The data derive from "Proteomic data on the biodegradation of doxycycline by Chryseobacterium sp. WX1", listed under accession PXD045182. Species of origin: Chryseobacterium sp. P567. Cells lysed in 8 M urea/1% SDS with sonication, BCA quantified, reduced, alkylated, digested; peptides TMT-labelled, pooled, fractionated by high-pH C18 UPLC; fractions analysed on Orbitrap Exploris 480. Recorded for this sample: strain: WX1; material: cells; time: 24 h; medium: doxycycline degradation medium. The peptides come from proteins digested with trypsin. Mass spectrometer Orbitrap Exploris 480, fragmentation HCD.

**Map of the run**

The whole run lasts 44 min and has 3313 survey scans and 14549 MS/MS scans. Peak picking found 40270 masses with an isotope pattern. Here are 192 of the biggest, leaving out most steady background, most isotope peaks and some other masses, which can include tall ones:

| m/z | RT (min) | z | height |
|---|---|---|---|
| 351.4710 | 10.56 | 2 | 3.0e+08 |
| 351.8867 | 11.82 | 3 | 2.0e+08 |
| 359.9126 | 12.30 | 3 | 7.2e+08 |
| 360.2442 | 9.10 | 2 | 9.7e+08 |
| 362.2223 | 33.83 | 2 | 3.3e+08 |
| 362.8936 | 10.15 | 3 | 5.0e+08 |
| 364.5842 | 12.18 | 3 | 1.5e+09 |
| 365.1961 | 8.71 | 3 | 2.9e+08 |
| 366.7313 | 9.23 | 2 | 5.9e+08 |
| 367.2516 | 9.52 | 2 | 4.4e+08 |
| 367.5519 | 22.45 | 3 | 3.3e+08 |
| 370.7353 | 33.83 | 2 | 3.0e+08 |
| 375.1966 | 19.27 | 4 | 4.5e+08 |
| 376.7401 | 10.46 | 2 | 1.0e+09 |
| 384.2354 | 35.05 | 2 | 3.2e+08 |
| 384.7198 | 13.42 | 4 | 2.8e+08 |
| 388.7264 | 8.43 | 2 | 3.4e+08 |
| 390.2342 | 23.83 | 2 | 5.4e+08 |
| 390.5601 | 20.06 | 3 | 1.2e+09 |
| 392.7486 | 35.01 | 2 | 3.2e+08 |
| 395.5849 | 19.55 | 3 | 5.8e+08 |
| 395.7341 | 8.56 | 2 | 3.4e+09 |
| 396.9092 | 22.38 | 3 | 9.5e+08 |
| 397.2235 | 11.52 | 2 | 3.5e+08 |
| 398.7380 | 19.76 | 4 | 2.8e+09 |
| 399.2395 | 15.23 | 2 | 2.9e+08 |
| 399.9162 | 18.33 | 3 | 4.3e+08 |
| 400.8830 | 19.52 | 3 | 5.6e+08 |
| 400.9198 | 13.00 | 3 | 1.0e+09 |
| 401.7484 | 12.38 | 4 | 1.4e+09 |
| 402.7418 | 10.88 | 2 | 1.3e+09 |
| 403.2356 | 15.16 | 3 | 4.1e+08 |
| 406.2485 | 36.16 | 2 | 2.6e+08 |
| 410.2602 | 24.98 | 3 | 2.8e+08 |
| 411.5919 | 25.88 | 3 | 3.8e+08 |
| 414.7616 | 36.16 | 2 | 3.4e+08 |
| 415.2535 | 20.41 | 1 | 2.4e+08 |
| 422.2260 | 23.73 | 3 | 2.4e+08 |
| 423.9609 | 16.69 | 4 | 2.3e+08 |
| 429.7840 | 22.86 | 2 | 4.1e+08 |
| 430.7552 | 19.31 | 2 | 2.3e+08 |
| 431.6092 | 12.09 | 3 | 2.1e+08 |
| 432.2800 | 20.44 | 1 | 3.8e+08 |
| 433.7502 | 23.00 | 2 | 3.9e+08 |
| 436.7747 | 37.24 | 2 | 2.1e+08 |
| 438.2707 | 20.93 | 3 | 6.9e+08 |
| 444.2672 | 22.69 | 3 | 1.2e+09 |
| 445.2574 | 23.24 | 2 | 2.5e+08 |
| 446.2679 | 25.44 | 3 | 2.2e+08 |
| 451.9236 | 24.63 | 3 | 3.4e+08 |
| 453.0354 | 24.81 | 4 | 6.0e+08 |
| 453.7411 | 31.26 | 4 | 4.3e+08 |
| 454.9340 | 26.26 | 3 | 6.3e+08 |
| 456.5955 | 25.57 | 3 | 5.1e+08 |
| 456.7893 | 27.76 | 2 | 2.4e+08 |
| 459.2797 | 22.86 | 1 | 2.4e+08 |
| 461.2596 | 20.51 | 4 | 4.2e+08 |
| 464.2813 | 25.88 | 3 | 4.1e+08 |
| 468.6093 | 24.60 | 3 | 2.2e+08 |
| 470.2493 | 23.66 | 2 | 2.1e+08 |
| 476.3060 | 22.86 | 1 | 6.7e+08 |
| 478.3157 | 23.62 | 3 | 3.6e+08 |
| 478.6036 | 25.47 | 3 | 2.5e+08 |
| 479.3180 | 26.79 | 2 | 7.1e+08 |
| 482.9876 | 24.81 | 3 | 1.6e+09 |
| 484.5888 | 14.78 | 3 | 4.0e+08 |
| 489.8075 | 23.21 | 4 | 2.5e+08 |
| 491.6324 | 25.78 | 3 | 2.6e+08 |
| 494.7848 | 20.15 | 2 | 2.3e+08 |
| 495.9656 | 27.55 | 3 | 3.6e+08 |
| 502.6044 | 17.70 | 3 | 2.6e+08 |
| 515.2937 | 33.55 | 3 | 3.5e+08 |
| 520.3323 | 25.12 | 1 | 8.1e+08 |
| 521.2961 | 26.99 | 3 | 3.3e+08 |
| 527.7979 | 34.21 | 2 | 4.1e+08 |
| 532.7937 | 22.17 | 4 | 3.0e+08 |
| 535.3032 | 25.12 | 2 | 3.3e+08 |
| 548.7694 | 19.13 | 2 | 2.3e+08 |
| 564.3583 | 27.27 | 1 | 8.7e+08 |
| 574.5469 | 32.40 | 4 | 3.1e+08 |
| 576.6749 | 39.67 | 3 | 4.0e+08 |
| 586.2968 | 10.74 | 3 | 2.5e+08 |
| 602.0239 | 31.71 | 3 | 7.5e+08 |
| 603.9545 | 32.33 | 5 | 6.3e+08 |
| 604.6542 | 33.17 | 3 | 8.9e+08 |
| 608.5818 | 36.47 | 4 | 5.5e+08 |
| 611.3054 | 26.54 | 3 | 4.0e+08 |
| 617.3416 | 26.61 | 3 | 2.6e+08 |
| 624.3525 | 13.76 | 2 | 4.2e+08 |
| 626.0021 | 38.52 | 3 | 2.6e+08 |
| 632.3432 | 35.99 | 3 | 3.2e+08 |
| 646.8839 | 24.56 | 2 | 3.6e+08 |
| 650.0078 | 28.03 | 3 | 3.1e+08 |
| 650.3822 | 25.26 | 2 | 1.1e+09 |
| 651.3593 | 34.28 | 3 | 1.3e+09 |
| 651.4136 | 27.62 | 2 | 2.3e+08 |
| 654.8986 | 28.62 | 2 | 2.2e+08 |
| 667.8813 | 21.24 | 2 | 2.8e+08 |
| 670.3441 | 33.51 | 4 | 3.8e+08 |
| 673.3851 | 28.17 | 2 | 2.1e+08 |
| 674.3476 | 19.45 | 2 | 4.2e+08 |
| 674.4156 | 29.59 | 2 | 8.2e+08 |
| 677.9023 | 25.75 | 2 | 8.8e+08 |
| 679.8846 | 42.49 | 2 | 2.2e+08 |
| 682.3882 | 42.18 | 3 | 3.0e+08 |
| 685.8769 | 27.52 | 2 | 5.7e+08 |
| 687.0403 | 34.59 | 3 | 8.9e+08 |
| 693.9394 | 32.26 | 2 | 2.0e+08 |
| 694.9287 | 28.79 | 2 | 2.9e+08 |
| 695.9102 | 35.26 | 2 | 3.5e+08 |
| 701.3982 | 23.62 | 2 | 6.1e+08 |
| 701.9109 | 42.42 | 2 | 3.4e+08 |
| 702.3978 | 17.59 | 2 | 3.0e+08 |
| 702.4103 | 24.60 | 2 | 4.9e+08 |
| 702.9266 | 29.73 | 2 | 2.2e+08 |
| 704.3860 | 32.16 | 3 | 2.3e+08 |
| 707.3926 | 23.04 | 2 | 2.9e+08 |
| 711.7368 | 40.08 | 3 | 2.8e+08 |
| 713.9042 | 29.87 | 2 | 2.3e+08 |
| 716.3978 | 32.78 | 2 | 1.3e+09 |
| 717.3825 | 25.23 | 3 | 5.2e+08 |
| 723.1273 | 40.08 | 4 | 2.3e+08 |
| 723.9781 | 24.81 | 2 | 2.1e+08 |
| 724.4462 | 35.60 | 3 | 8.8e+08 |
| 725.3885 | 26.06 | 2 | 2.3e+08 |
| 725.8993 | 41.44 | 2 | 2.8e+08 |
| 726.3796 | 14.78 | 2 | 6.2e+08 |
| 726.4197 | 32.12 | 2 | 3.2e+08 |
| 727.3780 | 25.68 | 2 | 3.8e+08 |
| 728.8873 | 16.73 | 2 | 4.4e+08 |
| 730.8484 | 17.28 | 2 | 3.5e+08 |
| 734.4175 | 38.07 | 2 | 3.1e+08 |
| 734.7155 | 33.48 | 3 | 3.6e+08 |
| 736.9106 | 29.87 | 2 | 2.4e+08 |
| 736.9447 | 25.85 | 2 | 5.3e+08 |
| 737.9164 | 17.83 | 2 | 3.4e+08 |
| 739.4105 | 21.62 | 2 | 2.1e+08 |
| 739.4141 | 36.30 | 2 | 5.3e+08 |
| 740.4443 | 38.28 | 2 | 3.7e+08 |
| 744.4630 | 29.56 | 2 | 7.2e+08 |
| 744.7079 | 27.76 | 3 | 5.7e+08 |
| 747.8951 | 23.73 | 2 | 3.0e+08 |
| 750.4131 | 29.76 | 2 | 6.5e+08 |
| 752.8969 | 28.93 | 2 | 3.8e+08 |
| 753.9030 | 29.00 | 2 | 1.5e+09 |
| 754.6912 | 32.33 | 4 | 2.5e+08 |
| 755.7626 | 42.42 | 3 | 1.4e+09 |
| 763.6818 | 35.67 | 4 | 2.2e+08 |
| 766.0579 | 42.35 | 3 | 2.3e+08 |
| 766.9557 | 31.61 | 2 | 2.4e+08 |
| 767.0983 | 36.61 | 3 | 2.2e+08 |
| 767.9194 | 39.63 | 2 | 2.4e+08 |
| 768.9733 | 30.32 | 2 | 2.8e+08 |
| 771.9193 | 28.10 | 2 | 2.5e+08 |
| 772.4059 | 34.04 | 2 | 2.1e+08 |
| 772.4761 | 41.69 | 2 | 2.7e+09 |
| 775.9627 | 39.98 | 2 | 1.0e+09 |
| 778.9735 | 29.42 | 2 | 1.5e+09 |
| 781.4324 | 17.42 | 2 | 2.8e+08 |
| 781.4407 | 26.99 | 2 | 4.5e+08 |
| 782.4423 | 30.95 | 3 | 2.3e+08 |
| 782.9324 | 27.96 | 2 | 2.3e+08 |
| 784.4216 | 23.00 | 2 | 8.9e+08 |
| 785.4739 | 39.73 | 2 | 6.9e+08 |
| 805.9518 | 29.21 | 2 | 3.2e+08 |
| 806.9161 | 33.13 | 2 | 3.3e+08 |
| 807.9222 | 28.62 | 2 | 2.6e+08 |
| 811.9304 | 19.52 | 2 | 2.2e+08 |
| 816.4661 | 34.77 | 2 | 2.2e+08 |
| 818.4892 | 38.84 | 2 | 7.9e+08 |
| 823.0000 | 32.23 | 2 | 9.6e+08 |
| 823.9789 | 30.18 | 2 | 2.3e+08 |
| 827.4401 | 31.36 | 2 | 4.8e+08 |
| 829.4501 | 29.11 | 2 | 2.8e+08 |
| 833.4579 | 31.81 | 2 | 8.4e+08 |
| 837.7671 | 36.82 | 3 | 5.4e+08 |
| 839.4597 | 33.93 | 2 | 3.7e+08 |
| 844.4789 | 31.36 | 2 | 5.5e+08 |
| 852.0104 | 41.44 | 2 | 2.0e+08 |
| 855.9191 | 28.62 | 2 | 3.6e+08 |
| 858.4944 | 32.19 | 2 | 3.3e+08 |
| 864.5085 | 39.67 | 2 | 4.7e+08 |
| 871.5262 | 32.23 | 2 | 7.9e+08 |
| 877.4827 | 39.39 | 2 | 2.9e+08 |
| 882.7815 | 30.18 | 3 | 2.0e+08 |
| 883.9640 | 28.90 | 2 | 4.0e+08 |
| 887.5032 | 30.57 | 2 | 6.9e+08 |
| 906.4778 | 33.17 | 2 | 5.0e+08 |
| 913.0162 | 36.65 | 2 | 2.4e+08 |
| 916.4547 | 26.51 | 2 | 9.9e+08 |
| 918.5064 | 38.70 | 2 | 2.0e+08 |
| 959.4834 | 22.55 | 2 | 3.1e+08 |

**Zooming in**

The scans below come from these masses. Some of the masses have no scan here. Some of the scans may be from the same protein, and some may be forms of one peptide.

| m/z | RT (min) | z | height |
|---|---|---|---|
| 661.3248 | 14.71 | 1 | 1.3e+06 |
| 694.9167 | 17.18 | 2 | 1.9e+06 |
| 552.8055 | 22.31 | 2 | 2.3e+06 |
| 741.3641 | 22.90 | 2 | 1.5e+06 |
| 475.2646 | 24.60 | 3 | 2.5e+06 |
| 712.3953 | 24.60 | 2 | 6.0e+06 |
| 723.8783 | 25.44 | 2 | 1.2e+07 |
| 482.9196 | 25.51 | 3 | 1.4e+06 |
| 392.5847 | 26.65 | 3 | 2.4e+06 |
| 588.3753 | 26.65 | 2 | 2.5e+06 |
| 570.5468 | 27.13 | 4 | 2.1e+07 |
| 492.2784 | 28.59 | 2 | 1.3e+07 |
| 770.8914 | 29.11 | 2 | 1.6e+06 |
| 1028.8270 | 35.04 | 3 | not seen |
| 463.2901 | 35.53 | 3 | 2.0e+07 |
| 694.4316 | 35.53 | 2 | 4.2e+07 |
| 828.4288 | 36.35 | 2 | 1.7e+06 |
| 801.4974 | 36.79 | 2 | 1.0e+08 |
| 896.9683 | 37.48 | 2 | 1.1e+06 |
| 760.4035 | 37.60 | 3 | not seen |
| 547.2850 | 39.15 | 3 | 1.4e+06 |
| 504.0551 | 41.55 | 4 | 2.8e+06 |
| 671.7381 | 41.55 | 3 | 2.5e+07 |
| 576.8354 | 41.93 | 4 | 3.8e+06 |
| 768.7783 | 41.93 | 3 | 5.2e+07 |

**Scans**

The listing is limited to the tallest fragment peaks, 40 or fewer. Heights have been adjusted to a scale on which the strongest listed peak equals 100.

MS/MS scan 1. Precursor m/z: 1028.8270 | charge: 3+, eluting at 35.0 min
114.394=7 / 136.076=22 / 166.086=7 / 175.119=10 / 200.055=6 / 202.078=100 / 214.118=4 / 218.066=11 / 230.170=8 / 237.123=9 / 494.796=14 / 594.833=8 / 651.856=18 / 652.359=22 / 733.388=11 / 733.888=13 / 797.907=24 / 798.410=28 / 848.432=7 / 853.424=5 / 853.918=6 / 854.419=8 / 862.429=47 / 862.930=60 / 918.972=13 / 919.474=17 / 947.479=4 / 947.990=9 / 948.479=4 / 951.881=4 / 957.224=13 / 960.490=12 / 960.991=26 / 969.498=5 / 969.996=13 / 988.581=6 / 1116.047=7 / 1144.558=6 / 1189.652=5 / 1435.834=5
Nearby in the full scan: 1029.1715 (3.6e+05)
Candidate: (+229.16)-K(+229.16)ASGADAENYEEITYEGYGQGGVAF (prob. 0.90)
Protein: Probable transcriptional regulatory protein EU348_11985 (EU348_11985, A0A411DNE0, Chryseobacterium indologenes)
Assignments:
862.930 b12²⁺ M+1
862.429 b12²⁺
798.410 b11²⁺ M+1
960.991 b14-NH3²⁺
797.907 b11²⁺
136.076 Imm-Y
652.359 b9²⁺ M+1
651.856 b9²⁺
919.474 b13²⁺ M+1
494.796 b6²⁺
918.972 b13²⁺
733.888 b10²⁺ M+1
960.490 b14-H2O²⁺
733.388 b10²⁺
237.123 y2
854.419 b12-NH3²⁺ M+1
594.833 b8²⁺
230.170 whole tag
166.086 y1
988.581 b6
853.918 b12-NH3²⁺
853.424 b12-H2O²⁺
969.498 b14²⁺
214.118 GGV internal

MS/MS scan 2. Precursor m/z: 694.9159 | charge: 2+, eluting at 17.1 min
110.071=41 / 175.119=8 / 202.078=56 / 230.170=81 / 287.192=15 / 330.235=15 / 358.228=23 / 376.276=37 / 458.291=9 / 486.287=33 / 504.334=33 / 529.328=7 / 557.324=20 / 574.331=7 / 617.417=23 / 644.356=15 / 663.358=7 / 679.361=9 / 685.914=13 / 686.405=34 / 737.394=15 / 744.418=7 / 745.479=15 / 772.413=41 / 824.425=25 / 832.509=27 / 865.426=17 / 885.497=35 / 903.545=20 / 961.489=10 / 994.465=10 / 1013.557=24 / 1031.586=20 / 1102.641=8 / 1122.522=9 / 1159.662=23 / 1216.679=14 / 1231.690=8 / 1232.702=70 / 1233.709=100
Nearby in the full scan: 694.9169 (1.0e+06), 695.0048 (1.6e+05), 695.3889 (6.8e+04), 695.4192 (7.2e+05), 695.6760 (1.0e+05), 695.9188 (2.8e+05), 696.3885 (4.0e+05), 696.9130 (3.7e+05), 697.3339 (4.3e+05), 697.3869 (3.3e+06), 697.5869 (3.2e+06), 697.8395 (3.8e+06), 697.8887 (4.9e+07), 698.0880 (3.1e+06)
Candidate: (+229.16)-GAQASQIQK(+229.16) (prob. 0.99)
Protein: Aldehyde dehydrogenase (EG352_09525, A0AAD0YZX3, Chryseobacterium indologenes)
Assignments:
230.170 whole tag
772.413 b6
376.276 y1
885.497 b7
686.405 prec-NH3²⁺
504.334 y2
486.287 b3
832.509 y5
1013.557 b8
358.228 b2
617.417 y3
557.324 b4
903.545 y6
644.356 b5
287.192 b1
330.235 a2
745.479 y4
685.914 prec-H2O²⁺
458.291 a3
1102.641 y8
744.418 a6
529.328 a4

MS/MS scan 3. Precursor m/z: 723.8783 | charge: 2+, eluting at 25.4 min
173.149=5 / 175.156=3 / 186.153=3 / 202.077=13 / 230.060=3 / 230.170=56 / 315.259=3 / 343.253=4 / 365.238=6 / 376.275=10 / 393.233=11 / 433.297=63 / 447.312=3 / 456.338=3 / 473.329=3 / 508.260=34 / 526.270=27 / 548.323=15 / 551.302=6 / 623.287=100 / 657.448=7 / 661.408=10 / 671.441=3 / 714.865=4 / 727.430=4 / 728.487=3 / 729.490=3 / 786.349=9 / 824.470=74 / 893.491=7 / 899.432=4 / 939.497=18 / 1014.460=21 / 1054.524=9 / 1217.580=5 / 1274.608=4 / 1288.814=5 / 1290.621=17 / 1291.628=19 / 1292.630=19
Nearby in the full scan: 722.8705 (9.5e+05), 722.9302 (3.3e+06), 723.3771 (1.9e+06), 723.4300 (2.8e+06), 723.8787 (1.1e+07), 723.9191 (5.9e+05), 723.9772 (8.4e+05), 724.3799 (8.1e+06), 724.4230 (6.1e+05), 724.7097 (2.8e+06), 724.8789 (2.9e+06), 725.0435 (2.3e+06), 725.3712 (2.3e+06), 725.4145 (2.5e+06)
Candidate: (+229.16)-YDN(+0.98)YIDGK(+229.16) (prob. 0.99)
Protein: Aldehyde dehydrogenase (EG352_09525, A0AAD0YZX3, Chryseobacterium indologenes)
Assignments:
623.287 b3
824.470 y5
433.297 y2
230.170 whole tag
508.260 b2
1014.460 b6
939.497 y6
548.323 y3
393.233 b1
376.275 y1
661.408 y4
786.349 b4
1054.524 y7
365.238 a1
899.432 b5

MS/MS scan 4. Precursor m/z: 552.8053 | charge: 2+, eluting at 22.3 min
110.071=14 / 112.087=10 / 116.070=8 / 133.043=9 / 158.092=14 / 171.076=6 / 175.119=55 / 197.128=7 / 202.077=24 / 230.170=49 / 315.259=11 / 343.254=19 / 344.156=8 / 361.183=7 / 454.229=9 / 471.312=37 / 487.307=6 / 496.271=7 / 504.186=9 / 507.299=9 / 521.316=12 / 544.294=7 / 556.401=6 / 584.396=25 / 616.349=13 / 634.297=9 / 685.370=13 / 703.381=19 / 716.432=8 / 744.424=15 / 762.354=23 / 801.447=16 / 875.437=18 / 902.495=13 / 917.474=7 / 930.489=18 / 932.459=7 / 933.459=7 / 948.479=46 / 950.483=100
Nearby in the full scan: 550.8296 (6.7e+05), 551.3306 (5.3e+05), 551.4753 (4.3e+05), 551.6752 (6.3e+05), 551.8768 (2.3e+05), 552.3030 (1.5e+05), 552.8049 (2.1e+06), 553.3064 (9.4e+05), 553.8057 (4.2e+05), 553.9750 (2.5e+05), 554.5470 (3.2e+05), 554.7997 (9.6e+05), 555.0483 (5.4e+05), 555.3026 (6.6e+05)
Candidate: (+229.16)-LQLC(+57.02)GER (prob. 0.99)
Protein: 3-hydroxyacyl-CoA dehydrogenase (AOB46_11055, A0A0N0ZUM3, Chryseobacterium indologenes)
Assignments:
175.119 y1
230.170 whole tag
471.312 b2
584.396 b3
762.354 y6
343.254 b1
930.489 b6
801.447 b5
744.424 b4
158.092 y1-NH3
902.495 a6
315.259 a1
112.087 Imm-R-NH3
634.297 y5
133.043 Imm-C(cam)
504.186 y4-NH3
716.432 a4
344.156 y3-NH3
544.294 prec-NH3²⁺
361.183 y3
556.401 a3

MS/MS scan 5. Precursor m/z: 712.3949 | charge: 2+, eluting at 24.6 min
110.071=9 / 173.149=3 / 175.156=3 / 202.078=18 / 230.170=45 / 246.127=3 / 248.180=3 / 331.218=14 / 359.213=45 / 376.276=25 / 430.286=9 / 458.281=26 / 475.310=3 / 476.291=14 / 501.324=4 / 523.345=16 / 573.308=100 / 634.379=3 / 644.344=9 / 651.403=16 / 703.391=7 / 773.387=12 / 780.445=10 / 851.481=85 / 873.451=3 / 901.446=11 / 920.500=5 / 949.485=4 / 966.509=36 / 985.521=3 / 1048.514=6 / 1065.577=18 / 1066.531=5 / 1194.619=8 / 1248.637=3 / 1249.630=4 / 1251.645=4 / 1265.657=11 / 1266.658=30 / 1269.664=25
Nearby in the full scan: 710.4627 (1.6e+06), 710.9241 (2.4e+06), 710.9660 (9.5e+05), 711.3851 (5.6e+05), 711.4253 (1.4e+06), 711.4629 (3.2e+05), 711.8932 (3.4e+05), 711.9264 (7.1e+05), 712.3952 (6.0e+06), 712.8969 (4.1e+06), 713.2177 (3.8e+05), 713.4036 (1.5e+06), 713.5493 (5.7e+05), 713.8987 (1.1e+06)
Candidate: (+229.16)-EVN(+0.98)AEQFK(+229.16) (prob. 0.99)
Protein: Probable transcriptional regulatory protein EU348_11985 (EU348_11985, A0A411DNE0, Chryseobacterium indologenes)
Assignments:
573.308 b3
851.481 y5
359.213 b1
230.170 whole tag
966.509 y6
458.281 b2
376.276 y1
1065.577 y7
651.403 y3
523.345 y2
331.218 a1
773.387 b5
901.446 b6
780.445 y4
644.344 b4
430.286 a2
703.391 prec-H2O²⁺
1048.514 b7
949.485 y6-NH3
873.451 a6
634.379 y3-NH3

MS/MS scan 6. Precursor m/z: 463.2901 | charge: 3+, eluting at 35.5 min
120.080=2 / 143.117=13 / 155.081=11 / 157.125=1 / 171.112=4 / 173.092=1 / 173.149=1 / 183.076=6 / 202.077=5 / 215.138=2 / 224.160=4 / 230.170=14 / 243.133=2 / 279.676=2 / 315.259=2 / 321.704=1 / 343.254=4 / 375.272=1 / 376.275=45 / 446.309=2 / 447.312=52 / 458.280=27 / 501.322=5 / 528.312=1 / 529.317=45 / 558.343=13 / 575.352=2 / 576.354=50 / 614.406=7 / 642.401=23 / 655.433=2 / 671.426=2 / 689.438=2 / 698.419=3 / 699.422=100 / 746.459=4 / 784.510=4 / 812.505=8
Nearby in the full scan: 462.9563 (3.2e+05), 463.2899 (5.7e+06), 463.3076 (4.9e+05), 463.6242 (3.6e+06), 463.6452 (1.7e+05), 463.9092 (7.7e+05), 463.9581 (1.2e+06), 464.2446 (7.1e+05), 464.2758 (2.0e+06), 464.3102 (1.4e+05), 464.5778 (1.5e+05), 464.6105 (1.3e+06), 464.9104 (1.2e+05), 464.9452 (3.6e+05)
Candidate: (+229.16)-LDALGIEAK(+229.16) (prob. 0.99)
Protein: Probable transcriptional regulatory protein EU348_11985 (EU348_11985, A0A411DNE0, Chryseobacterium indologenes)
Assignments:
699.422 b5
447.312 y2
576.354 y3
529.317 b3
376.275 y1
458.280 b2
642.401 b4
230.170 whole tag
143.117 LG-CO internal
558.343 y3-H2O
812.505 b6
614.406 a4
501.322 a3
746.459 y5
784.510 a6
343.254 b1
224.160 y2²⁺
171.112 LG internal
689.438 y4
671.426 y4-H2O
215.138 IE-CO internal
315.259 a1
243.133 IE internal
279.676 y3-H2O²⁺

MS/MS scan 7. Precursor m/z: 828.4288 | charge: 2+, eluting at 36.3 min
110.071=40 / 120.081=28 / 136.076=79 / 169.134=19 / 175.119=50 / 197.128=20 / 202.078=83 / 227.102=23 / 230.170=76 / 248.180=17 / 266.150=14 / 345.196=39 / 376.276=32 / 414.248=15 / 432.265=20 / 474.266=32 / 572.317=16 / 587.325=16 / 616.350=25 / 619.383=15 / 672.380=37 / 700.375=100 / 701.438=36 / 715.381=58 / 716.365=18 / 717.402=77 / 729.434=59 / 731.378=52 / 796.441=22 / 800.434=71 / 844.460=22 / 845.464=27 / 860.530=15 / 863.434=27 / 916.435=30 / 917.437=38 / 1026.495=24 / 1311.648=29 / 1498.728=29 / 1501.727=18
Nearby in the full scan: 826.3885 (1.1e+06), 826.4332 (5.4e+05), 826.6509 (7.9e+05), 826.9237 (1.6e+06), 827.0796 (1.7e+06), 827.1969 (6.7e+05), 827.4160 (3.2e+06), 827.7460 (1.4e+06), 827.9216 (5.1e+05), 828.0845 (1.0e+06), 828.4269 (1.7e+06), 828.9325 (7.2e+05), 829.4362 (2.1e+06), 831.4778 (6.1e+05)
Candidate: (+229.16)-DLEEFYVGEVAR (prob. 0.99)
Protein: LysM peptidoglycan-binding domain-containing protein (EU348_16130, A0A411DQH9, Chryseobacterium indologenes)
Assignments:
136.076 Imm-Y
230.170 whole tag
175.119 y1
345.196 b1
474.266 y4
120.081 Imm-F
863.434 b5
1026.495 b6
716.365 b4
587.325 b3

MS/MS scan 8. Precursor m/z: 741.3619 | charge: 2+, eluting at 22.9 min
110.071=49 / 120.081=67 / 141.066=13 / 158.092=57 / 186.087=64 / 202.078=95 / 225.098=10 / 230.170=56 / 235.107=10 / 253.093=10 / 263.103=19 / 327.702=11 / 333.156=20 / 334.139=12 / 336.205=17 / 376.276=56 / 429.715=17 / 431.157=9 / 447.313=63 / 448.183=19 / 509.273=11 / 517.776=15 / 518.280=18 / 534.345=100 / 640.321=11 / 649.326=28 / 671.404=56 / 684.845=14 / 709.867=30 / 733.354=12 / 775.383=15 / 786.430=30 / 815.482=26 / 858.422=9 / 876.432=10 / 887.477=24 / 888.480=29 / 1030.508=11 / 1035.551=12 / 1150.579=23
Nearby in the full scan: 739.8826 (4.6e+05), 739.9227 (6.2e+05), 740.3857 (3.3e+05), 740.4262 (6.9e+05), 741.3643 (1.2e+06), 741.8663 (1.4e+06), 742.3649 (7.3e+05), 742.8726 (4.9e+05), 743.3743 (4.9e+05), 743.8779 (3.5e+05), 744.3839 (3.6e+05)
Candidate: NAFDFTDHSAK(+229.16) (prob. 0.99)
Protein: HlyC/CorC family transporter (EG352_04300, A0A5R9PTA0, Chryseobacterium indologenes)
Assignments:
534.345 y3
120.081 Imm-F
186.087 b2
447.313 y2
158.092 a2
230.170 whole tag
671.404 y4
376.276 y1
110.071 Imm-H
786.430 y5
887.477 y6
333.156 b3
263.103 FD internal
448.183 b4
518.280 y7²⁺ M+1
517.776 y7²⁺
334.139 AFD internal
235.107 FD-CO internal
253.093 DH internal
225.098 HS internal
431.157 b4-NH3

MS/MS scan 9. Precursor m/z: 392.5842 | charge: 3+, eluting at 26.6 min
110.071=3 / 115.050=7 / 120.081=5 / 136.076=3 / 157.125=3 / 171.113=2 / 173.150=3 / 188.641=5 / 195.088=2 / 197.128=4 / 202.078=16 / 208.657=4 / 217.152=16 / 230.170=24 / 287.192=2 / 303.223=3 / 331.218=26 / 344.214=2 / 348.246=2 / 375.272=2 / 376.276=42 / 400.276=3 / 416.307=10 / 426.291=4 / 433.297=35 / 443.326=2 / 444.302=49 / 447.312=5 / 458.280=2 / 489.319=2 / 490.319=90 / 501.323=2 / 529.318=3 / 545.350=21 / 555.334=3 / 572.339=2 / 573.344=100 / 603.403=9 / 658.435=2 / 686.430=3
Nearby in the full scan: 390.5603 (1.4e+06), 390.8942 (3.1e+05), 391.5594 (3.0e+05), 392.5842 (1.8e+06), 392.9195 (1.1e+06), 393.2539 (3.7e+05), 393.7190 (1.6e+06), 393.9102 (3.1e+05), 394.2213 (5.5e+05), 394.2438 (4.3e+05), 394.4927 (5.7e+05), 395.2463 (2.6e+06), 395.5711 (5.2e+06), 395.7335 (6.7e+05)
Candidate: (+229.16)-TLELGGK(+229.16) (prob. 0.99)
Protein: Aldehyde dehydrogenase (EG352_09525, A0AAD0YZX3, Chryseobacterium indologenes)
Assignments:
573.344 b3
490.319 y3
444.302 b2
376.276 y1
433.297 y2
331.218 b1
230.170 whole tag
545.350 a3
217.152 y2²⁺
416.307 a2
603.403 y4
115.050 GG internal
188.641 y1²⁺
426.291 b2-H2O
303.223 a1
686.430 b4
555.334 b3-H2O
171.113 LG internal
658.435 a4

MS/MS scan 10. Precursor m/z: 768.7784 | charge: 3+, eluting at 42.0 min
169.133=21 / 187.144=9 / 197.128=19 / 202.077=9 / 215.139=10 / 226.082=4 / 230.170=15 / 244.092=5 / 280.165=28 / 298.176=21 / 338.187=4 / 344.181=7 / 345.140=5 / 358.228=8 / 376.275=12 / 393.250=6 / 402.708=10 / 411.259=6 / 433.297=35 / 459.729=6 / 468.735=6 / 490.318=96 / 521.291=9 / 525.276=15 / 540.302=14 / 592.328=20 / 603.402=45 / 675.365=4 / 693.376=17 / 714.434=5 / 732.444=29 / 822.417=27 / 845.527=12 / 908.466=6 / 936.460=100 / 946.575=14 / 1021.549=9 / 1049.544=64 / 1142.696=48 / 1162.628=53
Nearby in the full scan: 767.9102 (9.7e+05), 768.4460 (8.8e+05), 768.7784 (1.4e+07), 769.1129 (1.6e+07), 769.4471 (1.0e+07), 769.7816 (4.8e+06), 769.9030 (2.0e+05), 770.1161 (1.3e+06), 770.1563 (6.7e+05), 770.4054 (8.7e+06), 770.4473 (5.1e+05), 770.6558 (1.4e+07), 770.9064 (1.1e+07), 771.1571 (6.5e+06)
Relative to scan 9, the neutral mass is about 1128.58 Da heavier. The peaks in common include scan 9's y1, y2, y3 and y4.
Candidate: (+229.16)-QYATENIIPVTLELGGK(+229.16) (prob. 0.99)
Protein: Aldehyde dehydrogenase (EG352_09525, A0AAD0YZX3, Chryseobacterium indologenes)
Assignments:
936.460 b6
490.318 y3
1049.544 b7
1162.628 b8
1142.696 y9
603.402 y4
433.297 y2
732.444 y5
280.165 PVT-H2O internal
822.417 b5
298.176 PVT internal
169.133 PV-CO internal
592.328 b3
197.128 PV internal
693.376 b4
230.170 whole tag
540.302 PVTLE internal
946.575 y7
376.275 y1
845.527 y6
215.139 TL internal
1021.549 a7
187.144 TL-CO internal
521.291 b2
358.228 b1
344.181 TLE internal
411.259 IPVT internal
908.466 a6
244.092 EN internal
714.434 y5-H2O
345.140 TEN internal
226.082 EN-H2O internal
675.365 b4-H2O

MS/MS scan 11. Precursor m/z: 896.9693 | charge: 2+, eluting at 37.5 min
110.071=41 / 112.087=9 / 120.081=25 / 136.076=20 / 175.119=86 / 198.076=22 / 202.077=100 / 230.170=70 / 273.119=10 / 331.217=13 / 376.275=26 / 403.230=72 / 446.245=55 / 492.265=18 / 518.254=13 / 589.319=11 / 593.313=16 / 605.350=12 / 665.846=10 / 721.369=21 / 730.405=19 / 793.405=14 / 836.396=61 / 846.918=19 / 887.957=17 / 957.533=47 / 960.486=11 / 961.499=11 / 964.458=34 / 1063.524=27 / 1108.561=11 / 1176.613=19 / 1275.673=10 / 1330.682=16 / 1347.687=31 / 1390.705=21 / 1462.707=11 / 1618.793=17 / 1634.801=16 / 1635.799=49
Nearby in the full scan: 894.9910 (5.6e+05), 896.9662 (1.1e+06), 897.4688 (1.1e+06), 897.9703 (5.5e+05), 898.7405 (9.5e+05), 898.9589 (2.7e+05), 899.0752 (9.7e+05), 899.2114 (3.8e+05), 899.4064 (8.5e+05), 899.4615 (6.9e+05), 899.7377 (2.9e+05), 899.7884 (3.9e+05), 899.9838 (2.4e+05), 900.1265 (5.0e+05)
Candidate: (+229.16)-TDFQDQVLVDLDR (prob. 0.99)
Protein: a variant or close relative of TonB-dependent receptor (EU348_17790, A0A411DRF8, Chryseobacterium indologenes)
Assignments:
175.119 y1
403.230 y3
230.170 whole tag
836.396 b5
446.245 b2
957.533 y8
964.458 b6
1347.687 y11
1063.524 b7
120.081 Imm-F
1390.705 b10
721.369 b4
730.405 y6
1176.613 b8
887.957 prec-H2O²⁺
1618.793 b12
593.313 b3
331.217 b1
518.254 y4
1462.707 y12
273.119 y2-NH3
1275.673 b9
112.087 Imm-R-NH3

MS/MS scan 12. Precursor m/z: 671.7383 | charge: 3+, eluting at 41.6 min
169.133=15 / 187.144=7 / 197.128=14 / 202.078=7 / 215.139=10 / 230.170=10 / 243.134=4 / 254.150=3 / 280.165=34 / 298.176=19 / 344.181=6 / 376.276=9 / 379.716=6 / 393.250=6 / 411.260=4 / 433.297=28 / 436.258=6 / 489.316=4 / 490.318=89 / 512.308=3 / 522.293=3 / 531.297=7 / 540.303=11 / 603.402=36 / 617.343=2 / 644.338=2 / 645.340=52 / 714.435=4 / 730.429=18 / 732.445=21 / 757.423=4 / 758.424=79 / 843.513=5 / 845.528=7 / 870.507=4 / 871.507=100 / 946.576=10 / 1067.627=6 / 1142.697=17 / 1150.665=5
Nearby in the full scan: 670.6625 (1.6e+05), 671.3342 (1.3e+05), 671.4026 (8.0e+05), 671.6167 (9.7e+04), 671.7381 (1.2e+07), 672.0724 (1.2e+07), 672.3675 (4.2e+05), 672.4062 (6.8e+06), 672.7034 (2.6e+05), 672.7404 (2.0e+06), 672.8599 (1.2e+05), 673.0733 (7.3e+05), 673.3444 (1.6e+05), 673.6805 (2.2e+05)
Against scan 10, the neutral mass is about 291.12 Da lighter. The peaks in common include scan 10's y1, y2, y3, y4, y5, y6, y7 and y9. Moved by the same mass: that scan's b5 to 531.297 (b3 here), b6 to 645.340 (b4 here), b7 to 758.424 (b5 here), b8 to 871.507 (b6 here).
Candidate: (+229.16)-ATENIIPVTLELGGK(+229.16) (prob. 0.99)
Protein: Aldehyde dehydrogenase (EG352_09525, A0AAD0YZX3, Chryseobacterium indologenes)
Assignments:
871.507 b6
490.318 y3
758.424 b5
645.340 b4
603.402 y4
280.165 PVT-H2O internal
433.297 y2
732.445 y5
298.176 PVT internal
730.429 a5
1142.697 y9
169.133 PV-CO internal
197.128 PV internal
540.303 PVTLE internal
230.170 whole tag
946.576 y7
215.139 TL internal
376.276 y1
187.144 TL-CO internal
845.528 y6
531.297 b3
1067.627 b8
344.181 TLE internal
843.513 a6
1150.665 b9-H2O
411.260 IPVT internal
714.435 y5-H2O
243.134 LE internal
617.343 a4

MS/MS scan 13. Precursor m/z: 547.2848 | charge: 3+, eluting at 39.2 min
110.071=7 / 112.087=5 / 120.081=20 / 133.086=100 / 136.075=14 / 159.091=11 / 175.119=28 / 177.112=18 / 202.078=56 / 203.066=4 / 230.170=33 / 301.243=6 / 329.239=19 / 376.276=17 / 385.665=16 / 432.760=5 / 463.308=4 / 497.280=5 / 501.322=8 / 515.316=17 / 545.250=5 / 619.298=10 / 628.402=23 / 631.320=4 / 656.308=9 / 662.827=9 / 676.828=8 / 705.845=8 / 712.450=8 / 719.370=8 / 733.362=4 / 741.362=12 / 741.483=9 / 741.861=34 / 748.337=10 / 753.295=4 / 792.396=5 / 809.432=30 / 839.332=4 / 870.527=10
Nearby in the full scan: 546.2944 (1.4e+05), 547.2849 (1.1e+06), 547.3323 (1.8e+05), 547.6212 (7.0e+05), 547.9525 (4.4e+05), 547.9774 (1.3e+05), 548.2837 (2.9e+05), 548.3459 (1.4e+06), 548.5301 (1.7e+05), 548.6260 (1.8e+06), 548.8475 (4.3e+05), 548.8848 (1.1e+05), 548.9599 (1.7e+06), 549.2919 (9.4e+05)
Candidate: (+229.16)-VWLLEEGNC(+57.02)LR plus a sodium ion in place of a proton (+21.982 Da), site not determined (prob. 0.90)
Protein: LysR family transcriptional regulator (EG352_13535, A0A1Z3W5J5, Chryseobacterium indologenes)
Assignments:
230.170 whole tag
175.119 y1
628.402 b3
329.239 b1
515.316 b2
385.665 y6²⁺
159.091 Imm-W
870.527 b5
619.298 y5
656.308 y10²⁺
741.483 b4
301.243 a1
112.087 Imm-R-NH3
545.250 y4-NH3
753.295 y6-NH3

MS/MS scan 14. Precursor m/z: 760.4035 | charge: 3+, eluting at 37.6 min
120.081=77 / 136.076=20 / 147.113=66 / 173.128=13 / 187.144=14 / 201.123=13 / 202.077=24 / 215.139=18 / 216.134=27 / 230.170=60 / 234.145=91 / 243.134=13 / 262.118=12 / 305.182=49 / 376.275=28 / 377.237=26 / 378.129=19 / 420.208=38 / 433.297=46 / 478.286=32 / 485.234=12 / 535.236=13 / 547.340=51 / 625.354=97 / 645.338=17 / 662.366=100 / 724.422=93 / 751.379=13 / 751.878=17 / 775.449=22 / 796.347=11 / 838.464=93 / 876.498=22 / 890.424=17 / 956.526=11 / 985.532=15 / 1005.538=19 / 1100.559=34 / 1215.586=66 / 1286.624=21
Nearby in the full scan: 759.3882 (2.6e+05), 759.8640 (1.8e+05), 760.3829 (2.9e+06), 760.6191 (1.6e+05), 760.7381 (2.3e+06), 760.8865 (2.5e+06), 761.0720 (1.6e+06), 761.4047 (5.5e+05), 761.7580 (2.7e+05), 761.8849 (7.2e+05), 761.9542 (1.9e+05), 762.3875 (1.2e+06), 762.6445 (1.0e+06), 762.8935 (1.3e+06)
Candidate: IEQNLEYLATVETIDNGK(+229.16) (prob. 0.50) / IEQNLEYIATVETIDNGK(+229.16) (prob. 0.50)
The I/L forms fit the peaks equally well.
Protein: Aldehyde dehydrogenase (EG352_09525, A0AAD0YZX3, Chryseobacterium indologenes)
Assignments, assuming the first:
662.366 y4
230.170 whole tag
547.340 y3
433.297 y2
376.275 y1
775.449 y5
876.498 y6
136.076 Imm-Y
1005.538 y7
215.139 a2
890.424 b7
645.338 y4-NH3
243.134 b2
485.234 b4

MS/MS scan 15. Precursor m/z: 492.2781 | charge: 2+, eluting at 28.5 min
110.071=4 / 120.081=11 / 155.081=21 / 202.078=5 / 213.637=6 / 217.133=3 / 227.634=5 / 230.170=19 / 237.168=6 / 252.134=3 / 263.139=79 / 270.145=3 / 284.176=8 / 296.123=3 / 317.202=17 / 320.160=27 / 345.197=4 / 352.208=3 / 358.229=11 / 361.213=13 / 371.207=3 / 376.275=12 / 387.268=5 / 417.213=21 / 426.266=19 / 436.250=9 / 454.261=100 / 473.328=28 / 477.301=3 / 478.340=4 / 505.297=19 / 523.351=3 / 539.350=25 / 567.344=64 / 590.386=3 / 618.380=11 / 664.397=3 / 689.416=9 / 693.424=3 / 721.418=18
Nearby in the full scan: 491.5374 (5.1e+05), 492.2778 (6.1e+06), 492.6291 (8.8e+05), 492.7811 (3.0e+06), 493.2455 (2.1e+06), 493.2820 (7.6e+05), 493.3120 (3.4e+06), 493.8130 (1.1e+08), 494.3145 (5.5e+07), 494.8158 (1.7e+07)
Candidate: (+229.16)-SHLPGPF (prob. 0.95)
Protein: Threonylcarbamoyl-AMP synthase (EG352_04890, A0A1Z3W133, Chryseobacterium indologenes)
Assignments:
454.261 b2
263.139 y2
567.344 b3
320.160 y3
539.350 a3
417.213 y4
155.081 PG internal
230.170 whole tag
426.266 a2
721.418 b5
317.202 b1
361.213 b5²⁺
120.081 Imm-F
436.250 b2-H2O
110.071 Imm-H
664.397 b4
352.208 b5-H2O²⁺
693.424 a5
252.134 PGP internal

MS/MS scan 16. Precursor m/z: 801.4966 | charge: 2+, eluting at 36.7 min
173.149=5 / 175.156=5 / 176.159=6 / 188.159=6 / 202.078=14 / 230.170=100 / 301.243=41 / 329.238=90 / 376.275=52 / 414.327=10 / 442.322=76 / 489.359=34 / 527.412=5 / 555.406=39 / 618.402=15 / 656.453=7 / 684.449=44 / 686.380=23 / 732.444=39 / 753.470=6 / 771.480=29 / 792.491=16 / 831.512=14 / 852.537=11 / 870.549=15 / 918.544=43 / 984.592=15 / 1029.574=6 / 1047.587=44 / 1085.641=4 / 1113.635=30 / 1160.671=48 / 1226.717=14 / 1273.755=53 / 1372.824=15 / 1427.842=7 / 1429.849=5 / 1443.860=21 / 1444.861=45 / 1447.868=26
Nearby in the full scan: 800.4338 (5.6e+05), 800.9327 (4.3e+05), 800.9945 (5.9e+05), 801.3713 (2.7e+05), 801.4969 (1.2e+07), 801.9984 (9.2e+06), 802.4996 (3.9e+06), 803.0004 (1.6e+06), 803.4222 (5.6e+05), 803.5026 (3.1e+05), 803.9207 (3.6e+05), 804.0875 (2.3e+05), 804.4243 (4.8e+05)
Candidate: (+229.16)-VIIESVNELK(+229.16) (prob. 0.99)
Protein: LysR family transcriptional regulator (EG352_13535, A0A1Z3W5J5, Chryseobacterium indologenes)
Assignments:
230.170 whole tag
329.238 b1
442.322 b2
1273.755 y9
376.275 y1
1160.671 y8
1047.587 y7
684.449 b4
918.544 y6
301.243 a1
732.444 y4
555.406 b3
489.359 y2
1113.635 b8
771.480 b5
792.491 prec-H2O²⁺
984.592 b7
618.402 y3
870.549 b6
831.512 y5
1226.717 b9
852.537 b6-H2O
414.327 a2
656.453 a4
1029.574 y7-H2O
753.470 b5-H2O
527.412 a3
1085.641 a8

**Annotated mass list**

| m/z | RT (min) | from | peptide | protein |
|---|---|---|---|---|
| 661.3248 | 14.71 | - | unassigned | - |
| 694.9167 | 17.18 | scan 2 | (+229.16)-GAQASQIQK(+229.16) | Aldehyde dehydrogenase (A0AAD0YZX3) |
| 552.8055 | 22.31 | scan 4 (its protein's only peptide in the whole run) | (+229.16)-LQLC(+57.02)GER | 3-hydroxyacyl-CoA dehydrogenase (A0A0N0ZUM3) (rests on one peptide) |
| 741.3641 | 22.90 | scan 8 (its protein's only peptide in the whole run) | NAFDFTDHSAK(+229.16) | HlyC/CorC family transporter (A0A5R9PTA0) (rests on one peptide) |
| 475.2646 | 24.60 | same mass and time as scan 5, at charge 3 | (+229.16)-EVN(+0.98)AEQFK(+229.16) | Probable transcriptional regulatory protein EU348_11985 (A0A411DNE0) |
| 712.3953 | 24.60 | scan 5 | (+229.16)-EVN(+0.98)AEQFK(+229.16) | Probable transcriptional regulatory protein EU348_11985 (A0A411DNE0) |
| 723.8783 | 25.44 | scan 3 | (+229.16)-YDN(+0.98)YIDGK(+229.16) | Aldehyde dehydrogenase (A0AAD0YZX3) |
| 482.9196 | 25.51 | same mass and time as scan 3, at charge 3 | (+229.16)-YDN(+0.98)YIDGK(+229.16) | Aldehyde dehydrogenase (A0AAD0YZX3) |
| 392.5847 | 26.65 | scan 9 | (+229.16)-TLELGGK(+229.16) | Aldehyde dehydrogenase (A0AAD0YZX3) |
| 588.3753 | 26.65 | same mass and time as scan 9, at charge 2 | (+229.16)-TLELGGK(+229.16) | Aldehyde dehydrogenase (A0AAD0YZX3) |
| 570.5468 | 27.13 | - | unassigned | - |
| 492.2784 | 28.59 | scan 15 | (+229.16)-SHLPGPF | Threonylcarbamoyl-AMP synthase (A0A1Z3W133) |
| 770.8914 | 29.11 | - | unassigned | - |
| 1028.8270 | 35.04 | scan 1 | (+229.16)-K(+229.16)ASGADAENYEEITYEGYGQGGVAF | Probable transcriptional regulatory protein EU348_11985 (A0A411DNE0) |
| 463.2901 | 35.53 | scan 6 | (+229.16)-LDALGIEAK(+229.16) | Probable transcriptional regulatory protein EU348_11985 (A0A411DNE0) |
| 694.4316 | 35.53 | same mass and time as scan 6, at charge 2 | (+229.16)-LDALGIEAK(+229.16) | Probable transcriptional regulatory protein EU348_11985 (A0A411DNE0) |
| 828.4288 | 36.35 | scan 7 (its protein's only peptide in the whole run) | (+229.16)-DLEEFYVGEVAR | LysM peptidoglycan-binding domain-containing protein (A0A411DQH9) (rests on one peptide) |
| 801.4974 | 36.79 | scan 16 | (+229.16)-VIIESVNELK(+229.16) | LysR family transcriptional regulator (A0A1Z3W5J5) |
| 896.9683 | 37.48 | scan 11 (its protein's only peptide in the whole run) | (+229.16)-TDFQDQVLVDLDR | a variant or close relative of TonB-dependent receptor (A0A411DRF8) (rests on one peptide) |
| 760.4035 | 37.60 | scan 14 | IEQNLEYLATVETIDNGK(+229.16) (I or L uncertain) | Aldehyde dehydrogenase (A0AAD0YZX3) |
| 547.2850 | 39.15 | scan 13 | (+229.16)-VWLLEEGNC(+57.02)LR and a sodium ion in place of a proton (+21.982 Da), position not fixed by the fragments | LysR family transcriptional regulator (A0A1Z3W5J5) |
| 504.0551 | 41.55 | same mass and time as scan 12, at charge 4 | (+229.16)-ATENIIPVTLELGGK(+229.16) | Aldehyde dehydrogenase (A0AAD0YZX3) |
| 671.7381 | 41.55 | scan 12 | (+229.16)-ATENIIPVTLELGGK(+229.16) | Aldehyde dehydrogenase (A0AAD0YZX3) |
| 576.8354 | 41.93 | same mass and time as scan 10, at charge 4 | (+229.16)-QYATENIIPVTLELGGK(+229.16) | Aldehyde dehydrogenase (A0AAD0YZX3) |
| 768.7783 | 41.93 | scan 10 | (+229.16)-QYATENIIPVTLELGGK(+229.16) | Aldehyde dehydrogenase (A0AAD0YZX3) |

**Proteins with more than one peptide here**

- Scans 1, 5 and 6: 3 peptides of Probable transcriptional regulatory protein EU348_11985 (EU348_11985, A0A411DNE0, Chryseobacterium indologenes). These scans cover residues 70-94, 186-194 and 207-214 of its 246 residues.
- Scans 2, 3, 9, 10, 12 and 14: 6 peptides of Aldehyde dehydrogenase (EG352_09525, A0AAD0YZX3, Chryseobacterium indologenes). These scans cover residues 22-29, 94-111, 253-269 and 344-352 of its 509 residues.
- Scans 13 and 16: 2 peptides of LysR family transcriptional regulator (EG352_13535, A0A1Z3W5J5, Chryseobacterium indologenes). These scans cover residues 70-79 and 192-202 of its 316 residues.